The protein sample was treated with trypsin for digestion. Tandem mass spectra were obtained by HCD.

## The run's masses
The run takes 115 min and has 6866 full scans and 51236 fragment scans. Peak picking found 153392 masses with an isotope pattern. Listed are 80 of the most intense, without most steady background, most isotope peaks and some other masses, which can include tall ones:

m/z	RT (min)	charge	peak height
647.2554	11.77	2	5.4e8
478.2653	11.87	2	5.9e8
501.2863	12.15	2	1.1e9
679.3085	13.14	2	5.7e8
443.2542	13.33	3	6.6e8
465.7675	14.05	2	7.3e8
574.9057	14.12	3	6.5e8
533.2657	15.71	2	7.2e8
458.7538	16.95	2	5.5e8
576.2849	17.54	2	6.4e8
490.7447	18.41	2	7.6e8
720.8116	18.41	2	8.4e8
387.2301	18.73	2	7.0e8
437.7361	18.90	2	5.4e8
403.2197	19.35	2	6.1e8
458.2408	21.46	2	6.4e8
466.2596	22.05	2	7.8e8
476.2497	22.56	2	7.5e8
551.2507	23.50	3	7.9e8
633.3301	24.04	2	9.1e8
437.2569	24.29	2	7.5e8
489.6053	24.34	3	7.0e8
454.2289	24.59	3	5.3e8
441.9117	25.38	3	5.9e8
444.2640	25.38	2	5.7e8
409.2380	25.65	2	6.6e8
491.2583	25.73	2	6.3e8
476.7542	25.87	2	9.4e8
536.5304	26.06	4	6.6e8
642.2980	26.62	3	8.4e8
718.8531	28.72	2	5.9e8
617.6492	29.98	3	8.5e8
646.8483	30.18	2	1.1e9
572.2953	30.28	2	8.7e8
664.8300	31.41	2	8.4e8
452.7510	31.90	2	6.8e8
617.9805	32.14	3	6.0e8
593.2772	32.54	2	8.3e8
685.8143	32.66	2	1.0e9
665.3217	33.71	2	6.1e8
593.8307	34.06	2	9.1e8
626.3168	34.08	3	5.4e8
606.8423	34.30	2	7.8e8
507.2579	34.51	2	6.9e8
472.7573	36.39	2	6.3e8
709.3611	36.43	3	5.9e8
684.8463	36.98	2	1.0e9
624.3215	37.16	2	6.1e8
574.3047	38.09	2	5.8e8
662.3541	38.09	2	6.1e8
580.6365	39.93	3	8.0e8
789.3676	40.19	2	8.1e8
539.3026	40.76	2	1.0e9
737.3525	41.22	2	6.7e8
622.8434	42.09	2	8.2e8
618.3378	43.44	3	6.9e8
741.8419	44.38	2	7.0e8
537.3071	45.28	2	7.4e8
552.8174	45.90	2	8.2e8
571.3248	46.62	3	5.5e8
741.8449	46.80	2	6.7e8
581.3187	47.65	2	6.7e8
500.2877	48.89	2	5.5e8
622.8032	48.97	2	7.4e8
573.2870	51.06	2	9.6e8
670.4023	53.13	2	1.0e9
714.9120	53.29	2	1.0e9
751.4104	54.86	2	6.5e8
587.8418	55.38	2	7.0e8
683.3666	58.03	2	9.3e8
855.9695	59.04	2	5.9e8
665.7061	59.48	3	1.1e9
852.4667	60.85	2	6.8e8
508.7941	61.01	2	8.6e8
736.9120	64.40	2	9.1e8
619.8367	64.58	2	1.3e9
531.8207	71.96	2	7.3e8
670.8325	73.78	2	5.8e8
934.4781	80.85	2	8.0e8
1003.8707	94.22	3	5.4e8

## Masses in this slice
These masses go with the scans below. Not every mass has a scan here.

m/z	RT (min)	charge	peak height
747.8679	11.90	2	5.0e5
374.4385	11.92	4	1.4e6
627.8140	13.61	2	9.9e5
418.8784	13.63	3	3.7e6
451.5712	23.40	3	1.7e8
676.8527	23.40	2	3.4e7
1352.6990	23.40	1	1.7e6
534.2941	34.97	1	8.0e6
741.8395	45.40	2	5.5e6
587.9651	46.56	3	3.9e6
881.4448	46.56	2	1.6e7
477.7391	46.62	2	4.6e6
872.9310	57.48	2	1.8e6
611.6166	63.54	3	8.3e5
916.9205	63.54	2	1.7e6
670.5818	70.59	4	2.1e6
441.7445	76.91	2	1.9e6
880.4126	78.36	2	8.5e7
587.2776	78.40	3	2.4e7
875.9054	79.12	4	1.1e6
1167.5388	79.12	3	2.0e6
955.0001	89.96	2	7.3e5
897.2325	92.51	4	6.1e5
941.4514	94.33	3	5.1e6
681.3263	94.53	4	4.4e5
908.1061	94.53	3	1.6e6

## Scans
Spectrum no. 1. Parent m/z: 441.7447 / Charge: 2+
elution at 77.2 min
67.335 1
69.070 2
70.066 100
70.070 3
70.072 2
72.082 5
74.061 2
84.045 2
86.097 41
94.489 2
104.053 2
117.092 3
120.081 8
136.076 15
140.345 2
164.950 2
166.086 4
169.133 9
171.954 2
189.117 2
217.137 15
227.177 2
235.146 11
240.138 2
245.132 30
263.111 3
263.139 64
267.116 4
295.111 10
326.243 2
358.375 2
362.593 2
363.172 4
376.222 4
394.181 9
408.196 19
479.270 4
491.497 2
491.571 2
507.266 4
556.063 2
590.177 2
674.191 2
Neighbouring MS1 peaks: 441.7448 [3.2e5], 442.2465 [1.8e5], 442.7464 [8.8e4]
Matched peaks: nothing assigned
Best hit: no confident match

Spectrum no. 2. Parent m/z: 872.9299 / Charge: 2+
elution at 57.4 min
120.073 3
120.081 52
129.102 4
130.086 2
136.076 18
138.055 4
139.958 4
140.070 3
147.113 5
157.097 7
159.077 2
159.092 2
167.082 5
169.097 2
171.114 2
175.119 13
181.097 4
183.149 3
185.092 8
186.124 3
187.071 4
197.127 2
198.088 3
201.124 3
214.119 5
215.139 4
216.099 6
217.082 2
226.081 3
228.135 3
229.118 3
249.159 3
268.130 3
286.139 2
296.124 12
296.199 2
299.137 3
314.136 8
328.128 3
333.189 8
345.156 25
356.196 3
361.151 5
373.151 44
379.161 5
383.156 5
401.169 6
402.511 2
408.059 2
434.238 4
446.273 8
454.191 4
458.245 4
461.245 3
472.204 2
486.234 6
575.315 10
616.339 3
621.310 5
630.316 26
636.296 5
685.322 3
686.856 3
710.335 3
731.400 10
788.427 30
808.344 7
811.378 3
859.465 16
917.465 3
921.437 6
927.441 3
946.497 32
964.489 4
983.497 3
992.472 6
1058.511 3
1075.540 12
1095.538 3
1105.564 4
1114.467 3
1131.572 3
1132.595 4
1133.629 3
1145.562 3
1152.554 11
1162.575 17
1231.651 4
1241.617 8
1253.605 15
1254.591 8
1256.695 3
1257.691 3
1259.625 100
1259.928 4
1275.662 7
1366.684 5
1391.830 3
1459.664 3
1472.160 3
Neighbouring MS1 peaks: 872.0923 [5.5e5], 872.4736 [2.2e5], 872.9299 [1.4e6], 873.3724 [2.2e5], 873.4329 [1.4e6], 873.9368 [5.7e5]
Matched peaks: Imm-F = 120.081 | int. GV-CO = 129.102 | int. GV = 157.097 | int. SA = 159.077 | int. PS-H2O = 167.082 | y1+ = 175.119 | int. PS = 185.092 | a2+ = 198.088 | int. LS = 201.124 | int. GGV = 214.119 | int. SAG = 216.099 | int. SE = 217.082 | b2+ = 226.081 | int. VE = 229.118 | int. GVE-H2O = 268.130 | int. GVE = 286.139 | int. PSE-H2O = 296.124 | int. PSE = 314.136 | y3+ = 333.189 | a3+ = 345.156 | b3+ = 373.151 | int. PSES = 401.169 | y4+ = 446.273 | int. PSESA = 472.204 | b4+ = 486.234 | y5+ = 575.315 | y13-H2O++ = 621.310 | y13++ = 630.316 | y14++ = 686.856 | y7+ = 731.400 | y8+ = 788.427 | y9+ = 859.465 | y10+ = 946.497 | y11-NH3+ = 1058.511 | y11+ = 1075.540 | y12+ = 1162.575 | y13-H2O+ = 1241.617 | y13+ = 1259.625
Best hit: [-17.0265]-QNFLPSESAGGVELSAR - 0.99

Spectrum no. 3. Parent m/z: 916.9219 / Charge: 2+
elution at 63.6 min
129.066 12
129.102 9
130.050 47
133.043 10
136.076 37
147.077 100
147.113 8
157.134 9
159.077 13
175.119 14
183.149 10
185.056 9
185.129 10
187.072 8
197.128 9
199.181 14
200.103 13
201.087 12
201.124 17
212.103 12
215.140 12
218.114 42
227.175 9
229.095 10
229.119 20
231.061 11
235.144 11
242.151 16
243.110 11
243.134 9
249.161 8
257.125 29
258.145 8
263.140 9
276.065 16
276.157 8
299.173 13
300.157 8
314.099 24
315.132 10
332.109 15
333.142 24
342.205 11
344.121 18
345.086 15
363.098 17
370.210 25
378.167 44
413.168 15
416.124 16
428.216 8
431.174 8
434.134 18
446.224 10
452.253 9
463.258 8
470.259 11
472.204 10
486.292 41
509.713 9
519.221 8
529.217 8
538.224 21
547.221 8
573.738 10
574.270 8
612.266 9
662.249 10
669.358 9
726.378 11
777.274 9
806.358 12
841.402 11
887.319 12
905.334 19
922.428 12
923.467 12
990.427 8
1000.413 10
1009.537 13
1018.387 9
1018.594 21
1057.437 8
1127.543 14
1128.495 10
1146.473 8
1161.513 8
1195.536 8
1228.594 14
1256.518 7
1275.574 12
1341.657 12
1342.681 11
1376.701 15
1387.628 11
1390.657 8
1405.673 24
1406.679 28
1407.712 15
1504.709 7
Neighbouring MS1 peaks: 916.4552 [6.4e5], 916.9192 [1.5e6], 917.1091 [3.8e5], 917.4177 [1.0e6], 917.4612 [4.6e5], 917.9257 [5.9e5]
Matched peaks: y1-H2O+ = 129.066 | y1-NH3+ = 130.050 | a1+ = 133.043 | y1+ = 147.077 | y2-H2O+ = 200.103 | y2-NH3+ = 201.087 | y2+ = 218.114 | int. AGL = 242.151 | int. GAQ = 257.125 | b2+ = 276.065 | int. AGLG = 299.173 | int. ALD = 300.157 | y3-H2O+ = 315.132 | y3+ = 333.142 | int. LID = 342.205 | b3-H2O+ = 345.086 | b3+ = 363.098 | int. LGAQ = 370.210 | b4-H2O+ = 416.124 | y4-H2O+ = 428.216 | b4+ = 434.134 | y4+ = 446.224 | int. QLID = 470.259 | a5+ = 519.221 | b5+ = 547.221 | b6+ = 662.249 | y6-H2O+ = 669.358 | b7+ = 777.274 | b9-H2O+ = 887.319 | b9+ = 905.334 | b10-H2O+ = 1000.413 | b11-H2O+ = 1057.437 | b12+ = 1146.473 | b13-H2O+ = 1256.518 | b14+ = 1387.628
Best hit: C[+57.0215]DSALDDAGLGAQLIDAQ - 0.99

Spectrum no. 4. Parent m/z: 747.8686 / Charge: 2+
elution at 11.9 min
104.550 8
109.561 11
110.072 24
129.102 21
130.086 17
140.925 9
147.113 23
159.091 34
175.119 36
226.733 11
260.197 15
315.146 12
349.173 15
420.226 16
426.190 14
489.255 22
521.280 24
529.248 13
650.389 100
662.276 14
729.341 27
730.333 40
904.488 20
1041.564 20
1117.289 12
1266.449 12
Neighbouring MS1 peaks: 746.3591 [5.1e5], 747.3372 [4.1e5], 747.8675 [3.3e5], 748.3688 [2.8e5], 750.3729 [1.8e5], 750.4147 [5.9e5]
Matched peaks: Imm-H = 110.072 | y1-H2O+ = 129.102 | y1-NH3+ = 130.086 | y1+ = 147.113 | y2+ = 260.197 | y3+ = 420.226 | y4+ = 521.280 | b10-H2O++ = 529.248 | b6+ = 662.276 | y8+ = 904.488 | y9+ = 1041.564
Best hit: VC[+57.0215]GHHAQAITC[+57.0215]LK - 0.99

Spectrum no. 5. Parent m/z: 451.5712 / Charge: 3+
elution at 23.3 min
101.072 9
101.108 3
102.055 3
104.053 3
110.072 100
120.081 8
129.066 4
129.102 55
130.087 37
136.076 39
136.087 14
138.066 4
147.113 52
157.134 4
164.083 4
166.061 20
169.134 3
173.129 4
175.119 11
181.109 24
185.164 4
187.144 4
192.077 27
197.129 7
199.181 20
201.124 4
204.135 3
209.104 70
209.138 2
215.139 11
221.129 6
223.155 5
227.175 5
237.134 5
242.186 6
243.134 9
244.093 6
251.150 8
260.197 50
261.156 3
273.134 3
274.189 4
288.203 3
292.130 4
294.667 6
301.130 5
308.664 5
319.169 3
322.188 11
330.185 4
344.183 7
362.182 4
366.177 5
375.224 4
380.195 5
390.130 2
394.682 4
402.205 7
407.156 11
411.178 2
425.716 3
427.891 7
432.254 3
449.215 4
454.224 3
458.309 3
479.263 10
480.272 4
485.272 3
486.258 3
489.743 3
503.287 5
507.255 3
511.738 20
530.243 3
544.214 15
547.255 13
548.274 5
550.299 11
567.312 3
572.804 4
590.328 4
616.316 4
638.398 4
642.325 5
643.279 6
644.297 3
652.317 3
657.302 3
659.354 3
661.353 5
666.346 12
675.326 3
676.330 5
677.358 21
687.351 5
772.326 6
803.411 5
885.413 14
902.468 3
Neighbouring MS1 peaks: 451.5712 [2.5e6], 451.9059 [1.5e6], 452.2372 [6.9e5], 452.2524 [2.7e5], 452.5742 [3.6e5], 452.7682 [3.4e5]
Matched peaks: Imm-Q = 101.072 | Imm-K = 101.108 | Imm-E = 102.055 | Imm-H = 110.072 | y1-H2O+ = 129.102 | y1-NH3+ = 130.087 | Imm-Y = 136.076 | y1+ = 147.113 | a2+ = 181.109 | b2+ = 209.104 | int. VH-CO = 209.138 | int. LE-CO = 215.139 | int. HL-CO = 223.155 | int. VH = 237.134 | y2-H2O+ = 242.186 | int. LE = 243.134 | int. QD = 244.093 | int. HL = 251.150 | y2+ = 260.197 | int. HY-CO = 273.134 | int. YQ = 292.130 | int. HY = 301.130 | b3+ = 322.188 | b6++ = 344.183 | int. HLE-H2O = 362.182 | int. EVH = 366.177 | y3+ = 375.224 | int. HLE = 380.195 | y6++ = 402.205 | int. YQD = 407.156 | b7++ = 425.716 | y10+++ = 427.891 | int. HLEV = 479.263 | y4-H2O+ = 485.272 | y4-NH3+ = 486.258 | b8++ = 489.743 | y4+ = 503.287 | y8-H2O++ = 507.255 | int. HYQD = 544.214 | b9++ = 547.255 | b5+ = 550.299 | y9++ = 572.804 | y5+ = 666.346 | b6+ = 687.351 | y6+ = 803.411 | y7+ = 902.468
Best hit: AHLEVHYQDLK - 0.99

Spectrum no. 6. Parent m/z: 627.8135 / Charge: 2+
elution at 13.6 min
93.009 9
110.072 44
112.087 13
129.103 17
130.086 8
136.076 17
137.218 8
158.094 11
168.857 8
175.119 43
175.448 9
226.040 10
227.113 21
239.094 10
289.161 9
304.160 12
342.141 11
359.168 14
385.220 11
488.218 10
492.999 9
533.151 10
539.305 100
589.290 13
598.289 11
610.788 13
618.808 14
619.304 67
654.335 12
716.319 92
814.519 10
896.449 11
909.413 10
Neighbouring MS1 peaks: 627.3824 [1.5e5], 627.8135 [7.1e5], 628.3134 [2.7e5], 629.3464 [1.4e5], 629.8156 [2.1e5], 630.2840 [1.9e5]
Matched peaks: Imm-H = 110.072 | Imm-R-NH3 = 112.087 | y1-NH3+ = 158.094 | y1+ = 175.119 | b2-NH3+ = 227.113 | y2+ = 289.161 | b3-NH3+ = 342.141 | b3+ = 359.168 | y3-NH3+ = 385.220 | b4+ = 488.218 | y4+ = 539.305 | precursor-H2O++ = 618.808 | precursor-NH3++ = 619.304 | y5+ = 654.335 | b6+ = 716.319 | y7+ = 896.449
Best hit: SRDELDHLNR - 0.99

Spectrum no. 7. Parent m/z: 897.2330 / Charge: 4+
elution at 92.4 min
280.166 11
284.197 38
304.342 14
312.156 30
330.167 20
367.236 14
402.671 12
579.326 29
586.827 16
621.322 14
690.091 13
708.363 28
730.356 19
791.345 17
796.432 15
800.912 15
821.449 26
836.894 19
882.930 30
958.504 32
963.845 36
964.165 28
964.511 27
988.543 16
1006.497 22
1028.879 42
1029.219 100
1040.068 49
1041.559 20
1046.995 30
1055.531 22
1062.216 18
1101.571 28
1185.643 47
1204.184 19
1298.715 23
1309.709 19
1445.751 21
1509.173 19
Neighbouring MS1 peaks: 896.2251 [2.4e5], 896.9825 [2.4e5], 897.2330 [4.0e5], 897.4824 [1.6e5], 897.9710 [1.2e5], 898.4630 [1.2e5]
Matched peaks: b3+ = 284.197 | int. DPV = 312.156 | int. LTD = 330.167 | b4-H2O+ = 367.236 | y5+ = 579.326 | y6+ = 708.363 | y7+ = 821.449 | y8+ = 958.504 | y30+++ = 1028.879 | y30+++ isotope = 1029.219 | y20++ = 1040.068 | y9-NH3+ = 1055.531 | y10+ = 1185.643 | y11+ = 1298.715
Best hit: AVLTDPVTATDNGLHPASGAVGQLILNHIESFLGR isolated at M+2 - 0.80; AVLTDPVTATDN[+0.9840]GLHPASGAVGQLILNHIESFLGR isolated at M+1 - 0.10
The extra dalton could be deamidation or an isotope peak.

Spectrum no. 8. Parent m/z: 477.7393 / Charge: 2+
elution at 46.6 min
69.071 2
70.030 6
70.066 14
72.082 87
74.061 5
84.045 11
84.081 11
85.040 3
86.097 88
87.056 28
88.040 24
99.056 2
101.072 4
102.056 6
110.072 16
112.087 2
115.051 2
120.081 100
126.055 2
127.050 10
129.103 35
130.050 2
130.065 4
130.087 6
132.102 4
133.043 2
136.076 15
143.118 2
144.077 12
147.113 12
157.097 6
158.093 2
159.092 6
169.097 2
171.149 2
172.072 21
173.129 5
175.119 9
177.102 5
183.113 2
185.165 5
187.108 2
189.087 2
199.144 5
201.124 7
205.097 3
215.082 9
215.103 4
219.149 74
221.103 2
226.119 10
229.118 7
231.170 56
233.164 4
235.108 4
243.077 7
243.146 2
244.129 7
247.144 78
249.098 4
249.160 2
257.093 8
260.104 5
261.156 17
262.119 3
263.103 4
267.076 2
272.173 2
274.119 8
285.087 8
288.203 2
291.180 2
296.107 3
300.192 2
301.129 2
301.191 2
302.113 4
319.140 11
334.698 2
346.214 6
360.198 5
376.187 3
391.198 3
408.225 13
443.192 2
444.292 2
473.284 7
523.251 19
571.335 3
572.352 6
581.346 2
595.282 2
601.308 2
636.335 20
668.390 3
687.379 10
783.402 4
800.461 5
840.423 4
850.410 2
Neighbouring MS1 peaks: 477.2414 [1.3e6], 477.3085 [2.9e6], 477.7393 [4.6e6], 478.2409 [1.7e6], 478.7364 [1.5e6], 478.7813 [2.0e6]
Matched peaks: Imm-K-NH3 = 84.081 | Imm-L/I = 86.097 | a1+ = 87.056 | Imm-D = 88.040 | Imm-F = 120.081 | y1-H2O+ = 129.103 | y1-NH3+ = 130.087 | a2+ = 144.077 | y1+ = 147.113 | b2+ = 172.072 | y2-H2O+ = 243.146 | y2-NH3+ = 244.129 | y2+ = 261.156 | b3-H2O+ = 301.129 | b3-NH3+ = 302.113 | b3+ = 319.140 | int. FLD = 376.187 | y3-NH3+ = 391.198 | y3+ = 408.225 | y4+ = 523.251 | y5+ = 636.335 | y6+ = 783.402 | y7+ = 840.423
Best hit: NGFLDFNK - 0.99

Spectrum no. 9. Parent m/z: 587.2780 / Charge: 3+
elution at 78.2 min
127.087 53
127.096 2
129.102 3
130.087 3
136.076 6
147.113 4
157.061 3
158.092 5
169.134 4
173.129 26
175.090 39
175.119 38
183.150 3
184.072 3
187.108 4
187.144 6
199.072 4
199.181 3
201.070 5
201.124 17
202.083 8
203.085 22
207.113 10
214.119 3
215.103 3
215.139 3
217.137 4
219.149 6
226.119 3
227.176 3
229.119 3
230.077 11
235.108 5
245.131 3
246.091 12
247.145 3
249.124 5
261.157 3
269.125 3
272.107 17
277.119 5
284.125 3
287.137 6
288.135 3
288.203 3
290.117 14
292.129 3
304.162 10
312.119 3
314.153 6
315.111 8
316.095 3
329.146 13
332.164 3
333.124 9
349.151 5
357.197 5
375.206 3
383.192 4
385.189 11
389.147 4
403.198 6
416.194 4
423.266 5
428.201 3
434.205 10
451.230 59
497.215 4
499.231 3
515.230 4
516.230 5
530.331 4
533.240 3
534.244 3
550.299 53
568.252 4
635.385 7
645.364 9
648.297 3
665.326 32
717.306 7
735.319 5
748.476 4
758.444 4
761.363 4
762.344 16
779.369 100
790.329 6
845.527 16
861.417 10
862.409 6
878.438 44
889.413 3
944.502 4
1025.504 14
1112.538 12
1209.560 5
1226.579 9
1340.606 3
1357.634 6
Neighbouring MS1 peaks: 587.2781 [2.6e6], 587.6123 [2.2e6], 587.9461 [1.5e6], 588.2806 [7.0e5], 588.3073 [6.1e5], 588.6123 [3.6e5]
Matched peaks: y1-NH3+ = 158.092 | int. SI-CO = 173.129 | a2+ = 175.090 | y1+ = 175.119 | int. NS-H2O = 184.072 | int. DV-CO = 187.108 | int. SI = 201.124 | int. NS = 202.083 | b2+ = 203.085 | int. SF-CO = 207.113 | int. VN = 214.119 | int. DV = 215.103 | int. IM-CO = 217.137 | int. FV-CO = 219.149 | y3++ = 226.119 | int. ND = 230.077 | int. SF = 235.108 | int. IM = 245.131 | int. MN = 246.091 | int. FV = 247.145 | int. FE-CO = 249.124 | b3-H2O+ = 272.107 | int. FE = 277.119 | y2-NH3+ = 287.137 | b3+ = 290.117 | y2+ = 304.162 | int. MSI-H2O = 314.153 | int. MNS-H2O = 315.111 | int. VND = 329.146 | int. MSI = 332.164 | int. MNS = 333.124 | int. NSF = 349.151 | a4+ = 375.206 | b4-H2O+ = 385.189 | b4+ = 403.198 | y3-NH3+ = 434.205 | y3+ = 451.230 | b5-H2O+ = 516.230 | b5+ = 534.244 | y4+ = 550.299 | y5-NH3+ = 648.297 | y5+ = 665.326 | b7-H2O+ = 717.306 | b7+ = 735.319 | y6-H2O+ = 761.363 | y6-NH3+ = 762.344 | y6+ = 779.369 | y7-NH3+ = 861.417 | y7+ = 878.438 | y8+ = 1025.504 | y9+ = 1112.538 | y10-NH3+ = 1209.560 | y10+ = 1226.579 | y11-NH3+ = 1340.606 | y11+ = 1357.634
Best hit: AMSIMNSFVNDVFER - 0.99

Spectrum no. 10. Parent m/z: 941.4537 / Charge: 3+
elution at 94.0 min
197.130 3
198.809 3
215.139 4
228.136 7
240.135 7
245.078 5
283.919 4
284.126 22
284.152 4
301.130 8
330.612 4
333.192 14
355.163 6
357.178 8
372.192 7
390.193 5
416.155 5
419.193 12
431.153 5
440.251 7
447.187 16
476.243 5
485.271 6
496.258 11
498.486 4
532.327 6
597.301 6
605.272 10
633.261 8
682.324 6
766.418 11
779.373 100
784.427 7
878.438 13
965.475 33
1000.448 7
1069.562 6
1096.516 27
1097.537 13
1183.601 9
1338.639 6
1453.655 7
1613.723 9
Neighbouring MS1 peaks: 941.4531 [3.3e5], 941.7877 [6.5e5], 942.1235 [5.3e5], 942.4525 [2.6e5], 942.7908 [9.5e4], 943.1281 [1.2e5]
Matched peaks: int. VP = 197.130 | int. IN = 228.136 | b3-H2O+ = 240.135 | int. DE = 245.078 | int. PAD = 284.126 | int. NW = 301.130 | y2+ = 333.192 | b4-NH3+ = 355.163 | int. NLE = 357.178 | b4+ = 372.192 | y6++ = 390.193 | int. NWD = 416.155 | int. PADY = 447.187 | b5+ = 485.271 | y3+ = 496.258 | y5+ = 682.324 | b8-H2O+ = 766.418 | y6+ = 779.373 | b8+ = 784.427 | y7+ = 878.438 | y8+ = 965.475 | b11+ = 1069.562 | y9+ = 1096.516 | b12+ = 1183.601 | y11+ = 1338.639 | y12+ = 1453.655 | b15+ = 1613.723
Best hit: GSINLEGLGEVNWDELMSVPADYWK - 0.99

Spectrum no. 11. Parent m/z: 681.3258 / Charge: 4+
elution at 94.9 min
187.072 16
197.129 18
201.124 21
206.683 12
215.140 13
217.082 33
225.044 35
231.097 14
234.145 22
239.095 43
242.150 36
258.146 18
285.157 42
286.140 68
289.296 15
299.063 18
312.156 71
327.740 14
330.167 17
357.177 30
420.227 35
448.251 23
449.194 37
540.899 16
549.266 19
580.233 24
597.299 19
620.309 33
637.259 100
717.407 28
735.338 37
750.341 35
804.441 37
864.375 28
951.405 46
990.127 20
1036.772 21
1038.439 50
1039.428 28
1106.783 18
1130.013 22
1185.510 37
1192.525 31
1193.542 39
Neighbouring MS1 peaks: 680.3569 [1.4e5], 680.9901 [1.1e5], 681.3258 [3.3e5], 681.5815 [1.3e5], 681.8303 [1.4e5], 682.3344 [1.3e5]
Matched peaks: b2+ = 187.072 | int. AVA = 242.150 | a3+ = 258.146 | b3+ = 286.140 | int. PVD = 312.156 | b4+ = 357.177 | y3+ = 449.194 | y4+ = 580.233 | y5+ = 637.259 | y6+ = 750.341 | y10+ = 1192.525
Best hit: DAVAIEQEFLTEALPVDMIGMNC[+57.0215]R - 0.90

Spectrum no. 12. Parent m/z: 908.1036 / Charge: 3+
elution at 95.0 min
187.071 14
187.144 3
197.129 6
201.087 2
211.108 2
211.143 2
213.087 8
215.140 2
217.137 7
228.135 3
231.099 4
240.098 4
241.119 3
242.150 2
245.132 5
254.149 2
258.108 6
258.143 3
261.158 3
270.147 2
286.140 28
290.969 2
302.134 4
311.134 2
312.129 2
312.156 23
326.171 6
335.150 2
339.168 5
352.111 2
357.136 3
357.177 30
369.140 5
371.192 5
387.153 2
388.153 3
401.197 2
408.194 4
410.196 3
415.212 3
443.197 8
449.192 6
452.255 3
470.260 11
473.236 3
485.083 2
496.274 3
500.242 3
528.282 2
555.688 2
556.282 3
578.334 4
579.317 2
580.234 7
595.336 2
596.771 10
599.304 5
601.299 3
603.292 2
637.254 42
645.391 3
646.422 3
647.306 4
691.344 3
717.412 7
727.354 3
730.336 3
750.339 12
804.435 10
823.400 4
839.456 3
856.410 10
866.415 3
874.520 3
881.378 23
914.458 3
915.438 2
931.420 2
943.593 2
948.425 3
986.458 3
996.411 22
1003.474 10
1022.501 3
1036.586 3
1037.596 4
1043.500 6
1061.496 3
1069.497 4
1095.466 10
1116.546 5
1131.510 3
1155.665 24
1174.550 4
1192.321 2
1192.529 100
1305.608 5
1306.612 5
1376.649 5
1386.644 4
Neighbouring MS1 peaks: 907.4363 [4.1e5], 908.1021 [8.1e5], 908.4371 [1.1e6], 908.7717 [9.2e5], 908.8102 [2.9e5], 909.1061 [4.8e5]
Same neutral mass as scan 11, in a different charge state and at about the same time. The peaks in common include scan 11's b2+, b3+, b4+, y3+, y4+, y5+, y6+ and y10+.
Matched peaks: b2+ = 187.071 | int. LT-CO = 187.144 | int. PV = 197.129 | int. EA = 201.087 | int. LP = 211.143 | int. TE-H2O = 213.087 | int. LT = 215.140 | int. MI-CO = 217.137 | int. TE = 231.099 | int. EQ-H2O = 240.098 | int. AVA = 242.150 | int. MI = 245.132 | int. EQ = 258.108 | a3+ = 258.143 | int. FL = 261.158 | b3+ = 286.140 | int. TEA = 302.134 | int. PVD = 312.156 | y2+ = 335.150 | b4-H2O+ = 339.168 | b4+ = 357.177 | int. EQE-H2O = 369.140 | int. IEQ = 371.192 | int. EQE = 387.153 | int. PVDM = 443.197 | y3+ = 449.192 | b5-H2O+ = 452.255 | b5+ = 470.260 | int. PVDMI = 556.282 | y4+ = 580.234 | y10++ = 596.771 | b6+ = 599.304 | y5+ = 637.254 | y6+ = 750.339 | b8+ = 856.410 | y7+ = 881.378 | y8+ = 996.411 | b9+ = 1003.474 | y9+ = 1095.466 | y20-H2O++ = 1174.550 | y10+ = 1192.529 | y11+ = 1305.608 | y11+ isotope = 1306.612 | y12+ = 1376.649
Best hit: DAVAIEQEFLTEALPVDMIGMNC[+57.0215]R - 0.99

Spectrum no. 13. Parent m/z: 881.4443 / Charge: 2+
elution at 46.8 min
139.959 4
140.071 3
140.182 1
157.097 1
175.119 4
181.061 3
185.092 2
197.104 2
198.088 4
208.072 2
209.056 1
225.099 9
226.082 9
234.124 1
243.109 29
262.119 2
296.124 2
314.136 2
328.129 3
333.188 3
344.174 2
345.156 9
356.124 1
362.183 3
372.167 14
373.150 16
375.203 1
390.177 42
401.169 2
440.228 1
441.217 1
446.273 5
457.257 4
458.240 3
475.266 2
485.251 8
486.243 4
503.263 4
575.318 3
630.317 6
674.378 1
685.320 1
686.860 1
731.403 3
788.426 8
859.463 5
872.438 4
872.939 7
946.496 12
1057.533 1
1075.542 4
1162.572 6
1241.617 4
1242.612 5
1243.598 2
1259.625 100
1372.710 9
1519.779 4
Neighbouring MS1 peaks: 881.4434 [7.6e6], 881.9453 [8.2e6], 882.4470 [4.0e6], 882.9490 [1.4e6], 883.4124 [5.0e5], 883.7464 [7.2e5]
Against scan 2, the neutral mass is about 17.03 Da heavier. Recurring here: that scan's y8+, y9+, y10+, y11+, y12+, y13+, y13++ and y14++. Moved by the same mass: scan 2's b2+ to 243.109, b3+ to 390.177, b4+ to 503.263.
Matched peaks: int. GV = 157.097 | y1+ = 175.119 | int. PS = 185.092 | b2-H2O+ = 225.099 | b2-NH3+ = 226.082 | int. NF-CO = 234.124 | b2+ = 243.109 | int. NF = 262.119 | int. PSE-H2O = 296.124 | int. PSE = 314.136 | y3+ = 333.188 | a3+ = 362.183 | b3-H2O+ = 372.167 | b3-NH3+ = 373.150 | int. NFL = 375.203 | b3+ = 390.177 | int. PSES = 401.169 | y4+ = 446.273 | a4+ = 475.266 | b4-H2O+ = 485.251 | b4+ = 503.263 | y5+ = 575.318 | y13++ = 630.317 | y6+ = 674.378 | y14++ = 686.860 | y7+ = 731.403 | y8+ = 788.426 | y9+ = 859.463 | precursor-H2O++ = 872.438 | precursor-NH3++ = 872.939 | y10+ = 946.496 | y11-H2O+ = 1057.533 | y11+ = 1075.542 | y12+ = 1162.572 | y13-H2O+ = 1241.617 | y13-H2O+ isotope = 1242.612 | y13+ = 1259.625 | y14+ = 1372.710 | y15+ = 1519.779
Best hit: QNFLPSESAGGVELSAR - 0.99

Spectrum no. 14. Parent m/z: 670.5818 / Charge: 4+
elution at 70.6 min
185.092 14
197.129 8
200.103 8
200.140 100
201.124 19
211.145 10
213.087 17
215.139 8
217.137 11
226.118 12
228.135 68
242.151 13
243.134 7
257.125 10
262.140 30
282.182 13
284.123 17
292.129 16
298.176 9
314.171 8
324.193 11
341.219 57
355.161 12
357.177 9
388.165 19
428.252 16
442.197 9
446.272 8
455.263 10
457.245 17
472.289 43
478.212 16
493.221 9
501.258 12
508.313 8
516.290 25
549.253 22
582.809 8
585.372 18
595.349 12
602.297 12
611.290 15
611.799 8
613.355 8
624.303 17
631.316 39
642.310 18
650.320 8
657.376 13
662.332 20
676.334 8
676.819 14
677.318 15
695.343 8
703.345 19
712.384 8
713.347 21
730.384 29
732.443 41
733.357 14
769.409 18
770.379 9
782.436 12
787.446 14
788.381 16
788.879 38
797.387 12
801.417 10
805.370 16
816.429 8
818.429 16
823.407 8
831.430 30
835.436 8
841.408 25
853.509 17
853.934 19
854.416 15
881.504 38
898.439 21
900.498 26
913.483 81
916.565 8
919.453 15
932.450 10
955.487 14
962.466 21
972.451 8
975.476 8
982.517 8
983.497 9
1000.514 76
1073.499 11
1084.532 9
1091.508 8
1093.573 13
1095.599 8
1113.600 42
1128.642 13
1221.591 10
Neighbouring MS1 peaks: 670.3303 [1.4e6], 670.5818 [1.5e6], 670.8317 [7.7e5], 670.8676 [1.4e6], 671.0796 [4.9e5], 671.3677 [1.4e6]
Matched peaks: b2+ = 185.092 | y2+ = 262.140 | int. GVLA = 341.219 | int. PQE = 355.161 | b4+ = 442.197 | y4+ = 478.212 | y5+ = 549.253 | y11-H2O++ = 602.297 | b6-H2O+ = 624.303 | b6+ = 642.310 | y6+ = 662.332 | y12++ = 676.819 | y12++ isotope = 677.318 | b7-H2O+ = 695.343 | b7+ = 713.347 | y13++ = 733.357 | y14-H2O++ = 788.381 | b14-H2O++ = 788.879 | y14++ = 797.387 | y8+ = 818.429 | b8-H2O+ = 823.407 | b8+ = 841.408 | y15++ = 853.934 | y16++ = 919.453 | y9+ = 955.487 | b9+ = 972.451 | y10+ = 1084.532 | y11+ = 1221.591
Best hit: SPQESLAQMIQLMHEHGVLATDDK isolated at M+1 - 0.99

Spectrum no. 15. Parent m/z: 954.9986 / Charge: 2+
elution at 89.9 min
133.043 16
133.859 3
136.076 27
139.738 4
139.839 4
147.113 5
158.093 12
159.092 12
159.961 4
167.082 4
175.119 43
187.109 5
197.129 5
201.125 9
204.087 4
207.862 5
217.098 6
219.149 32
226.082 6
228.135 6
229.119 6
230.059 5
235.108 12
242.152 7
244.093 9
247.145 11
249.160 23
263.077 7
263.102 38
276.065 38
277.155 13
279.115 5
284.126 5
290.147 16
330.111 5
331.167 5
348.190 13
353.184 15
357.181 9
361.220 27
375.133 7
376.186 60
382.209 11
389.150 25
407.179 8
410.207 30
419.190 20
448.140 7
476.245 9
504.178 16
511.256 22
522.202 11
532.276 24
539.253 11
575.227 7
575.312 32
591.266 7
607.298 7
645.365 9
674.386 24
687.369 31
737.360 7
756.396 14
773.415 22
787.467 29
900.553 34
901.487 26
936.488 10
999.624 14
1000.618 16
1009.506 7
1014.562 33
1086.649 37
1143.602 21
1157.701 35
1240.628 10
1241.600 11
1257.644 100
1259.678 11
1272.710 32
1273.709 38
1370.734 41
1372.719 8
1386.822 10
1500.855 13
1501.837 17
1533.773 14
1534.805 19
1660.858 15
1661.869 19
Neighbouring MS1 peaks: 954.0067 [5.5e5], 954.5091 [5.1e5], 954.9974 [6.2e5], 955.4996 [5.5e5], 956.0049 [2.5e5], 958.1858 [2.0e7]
Matched peaks: Imm-Y = 136.076 | y1-NH3+ = 158.093 | y1+ = 175.119 | a2+ = 235.108 | b2+ = 263.102 | y2+ = 290.147 | a3+ = 348.190 | int. INE = 357.181 | b3+ = 376.186 | y3+ = 419.190 | a4+ = 511.256 | y4+ = 532.276 | b4+ = 539.253 | y5+ = 645.365 | y6-NH3+ = 756.396 | y6+ = 773.415 | y7+ = 901.487 | y8+ = 1014.562 | y9+ = 1143.602 | y10-NH3+ = 1240.628 | y10+ = 1257.644 | y11+ = 1370.734 | y12+ = 1533.773
Best hit: FDLYINELQQLLEDR - 0.90
Probable co-eluting peptide: FVC[+57.0215]DLDASVLLVVDSVR, 2+, precursor 954.00. Ions: b2+ = 247.145 | y3+ = 361.220 | b3+ = 407.179 | y4+ = 476.245 | b4+ = 522.202 | y6+ = 674.386 | y7+ = 787.467 | y8+ = 900.553 | y9+ = 999.624 | y10+ = 1086.649 | y15+ = 1660.858

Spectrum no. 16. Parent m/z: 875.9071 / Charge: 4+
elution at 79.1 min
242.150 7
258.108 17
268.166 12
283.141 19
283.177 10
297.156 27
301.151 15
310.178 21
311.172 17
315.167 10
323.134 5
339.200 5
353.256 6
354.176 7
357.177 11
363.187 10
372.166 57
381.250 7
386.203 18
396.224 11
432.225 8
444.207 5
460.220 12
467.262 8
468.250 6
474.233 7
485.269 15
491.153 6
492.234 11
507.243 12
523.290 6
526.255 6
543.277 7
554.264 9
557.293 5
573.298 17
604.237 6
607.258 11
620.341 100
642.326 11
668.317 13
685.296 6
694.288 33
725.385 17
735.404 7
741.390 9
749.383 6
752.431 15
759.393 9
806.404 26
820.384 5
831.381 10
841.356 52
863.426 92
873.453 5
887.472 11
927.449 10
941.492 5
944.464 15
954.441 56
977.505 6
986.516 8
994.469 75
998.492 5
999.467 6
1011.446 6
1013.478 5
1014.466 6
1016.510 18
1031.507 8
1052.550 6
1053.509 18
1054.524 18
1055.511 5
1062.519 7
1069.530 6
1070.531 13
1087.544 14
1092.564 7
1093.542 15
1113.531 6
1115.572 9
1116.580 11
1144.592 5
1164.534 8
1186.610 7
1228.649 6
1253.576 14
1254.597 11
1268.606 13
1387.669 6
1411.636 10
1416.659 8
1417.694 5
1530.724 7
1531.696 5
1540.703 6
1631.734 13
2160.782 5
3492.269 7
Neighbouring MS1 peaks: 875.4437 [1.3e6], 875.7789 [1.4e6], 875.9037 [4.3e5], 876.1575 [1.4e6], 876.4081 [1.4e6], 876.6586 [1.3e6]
Matched peaks: int. PQA = 297.156 | y2+ = 310.178 | int. PGGV = 311.172 | int. SVQ = 315.167 | int. VQE = 357.177 | b3+ = 372.166 | int. SVQE = 444.207 | int. PQAY = 460.220 | int. PGGVY = 474.233 | y5+ = 523.290 | y6+ = 620.341 | b6+ = 668.317 | y7+ = 749.383 | y8+ = 806.404 | b7+ = 831.381 | y9+ = 863.426 | b8-NH3+ = 927.449 | b8+ = 944.464 | y10+ = 994.469 | b9-H2O+ = 1013.478 | b9-NH3+ = 1014.466 | b9+ = 1031.507 | y11+ = 1093.542 | b10-NH3+ = 1113.531 | y12+ = 1253.576 | b12+ = 1387.669 | y14+ = 1411.636
Best hit: NAWPQAYLSVQEVIDC[+57.0215]SGAGTC[+57.0215]VMGGEPGGVYK - 0.99

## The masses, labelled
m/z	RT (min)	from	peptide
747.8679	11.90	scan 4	VC[+57.0215]GHHAQAITC[+57.0215]LK
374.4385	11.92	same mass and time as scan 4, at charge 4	VC[+57.0215]GHHAQAITC[+57.0215]LK
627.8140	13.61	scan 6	SRDELDHLNR
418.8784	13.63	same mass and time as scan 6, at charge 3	SRDELDHLNR
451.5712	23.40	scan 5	AHLEVHYQDLK
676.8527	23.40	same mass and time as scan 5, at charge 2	AHLEVHYQDLK
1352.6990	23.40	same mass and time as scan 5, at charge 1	AHLEVHYQDLK
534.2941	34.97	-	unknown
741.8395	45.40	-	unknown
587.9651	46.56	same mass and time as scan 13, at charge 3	QNFLPSESAGGVELSAR
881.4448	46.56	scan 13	QNFLPSESAGGVELSAR
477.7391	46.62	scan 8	NGFLDFNK
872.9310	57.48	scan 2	[-17.0265]-QNFLPSESAGGVELSAR
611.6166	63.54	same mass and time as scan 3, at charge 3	C[+57.0215]DSALDDAGLGAQLIDAQ
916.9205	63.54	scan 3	C[+57.0215]DSALDDAGLGAQLIDAQ
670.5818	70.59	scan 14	SPQESLAQMIQLMHEHGVLATDDK isolated at M+1
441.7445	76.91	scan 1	unknown
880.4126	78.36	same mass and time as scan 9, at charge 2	AMSIMNSFVNDVFER
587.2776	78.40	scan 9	AMSIMNSFVNDVFER
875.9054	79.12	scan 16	NAWPQAYLSVQEVIDC[+57.0215]SGAGTC[+57.0215]VMGGEPGGVYK
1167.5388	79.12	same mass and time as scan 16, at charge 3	NAWPQAYLSVQEVIDC[+57.0215]SGAGTC[+57.0215]VMGGEPGGVYK
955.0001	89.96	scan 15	FDLYINELQQLLEDR
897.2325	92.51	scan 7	AVLTDPVTATDNGLHPASGAVGQLILNHIESFLGR isolated at M+2 (uncertain)
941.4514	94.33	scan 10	GSINLEGLGEVNWDELMSVPADYWK
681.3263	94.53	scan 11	DAVAIEQEFLTEALPVDMIGMNC[+57.0215]R
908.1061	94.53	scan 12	DAVAIEQEFLTEALPVDMIGMNC[+57.0215]R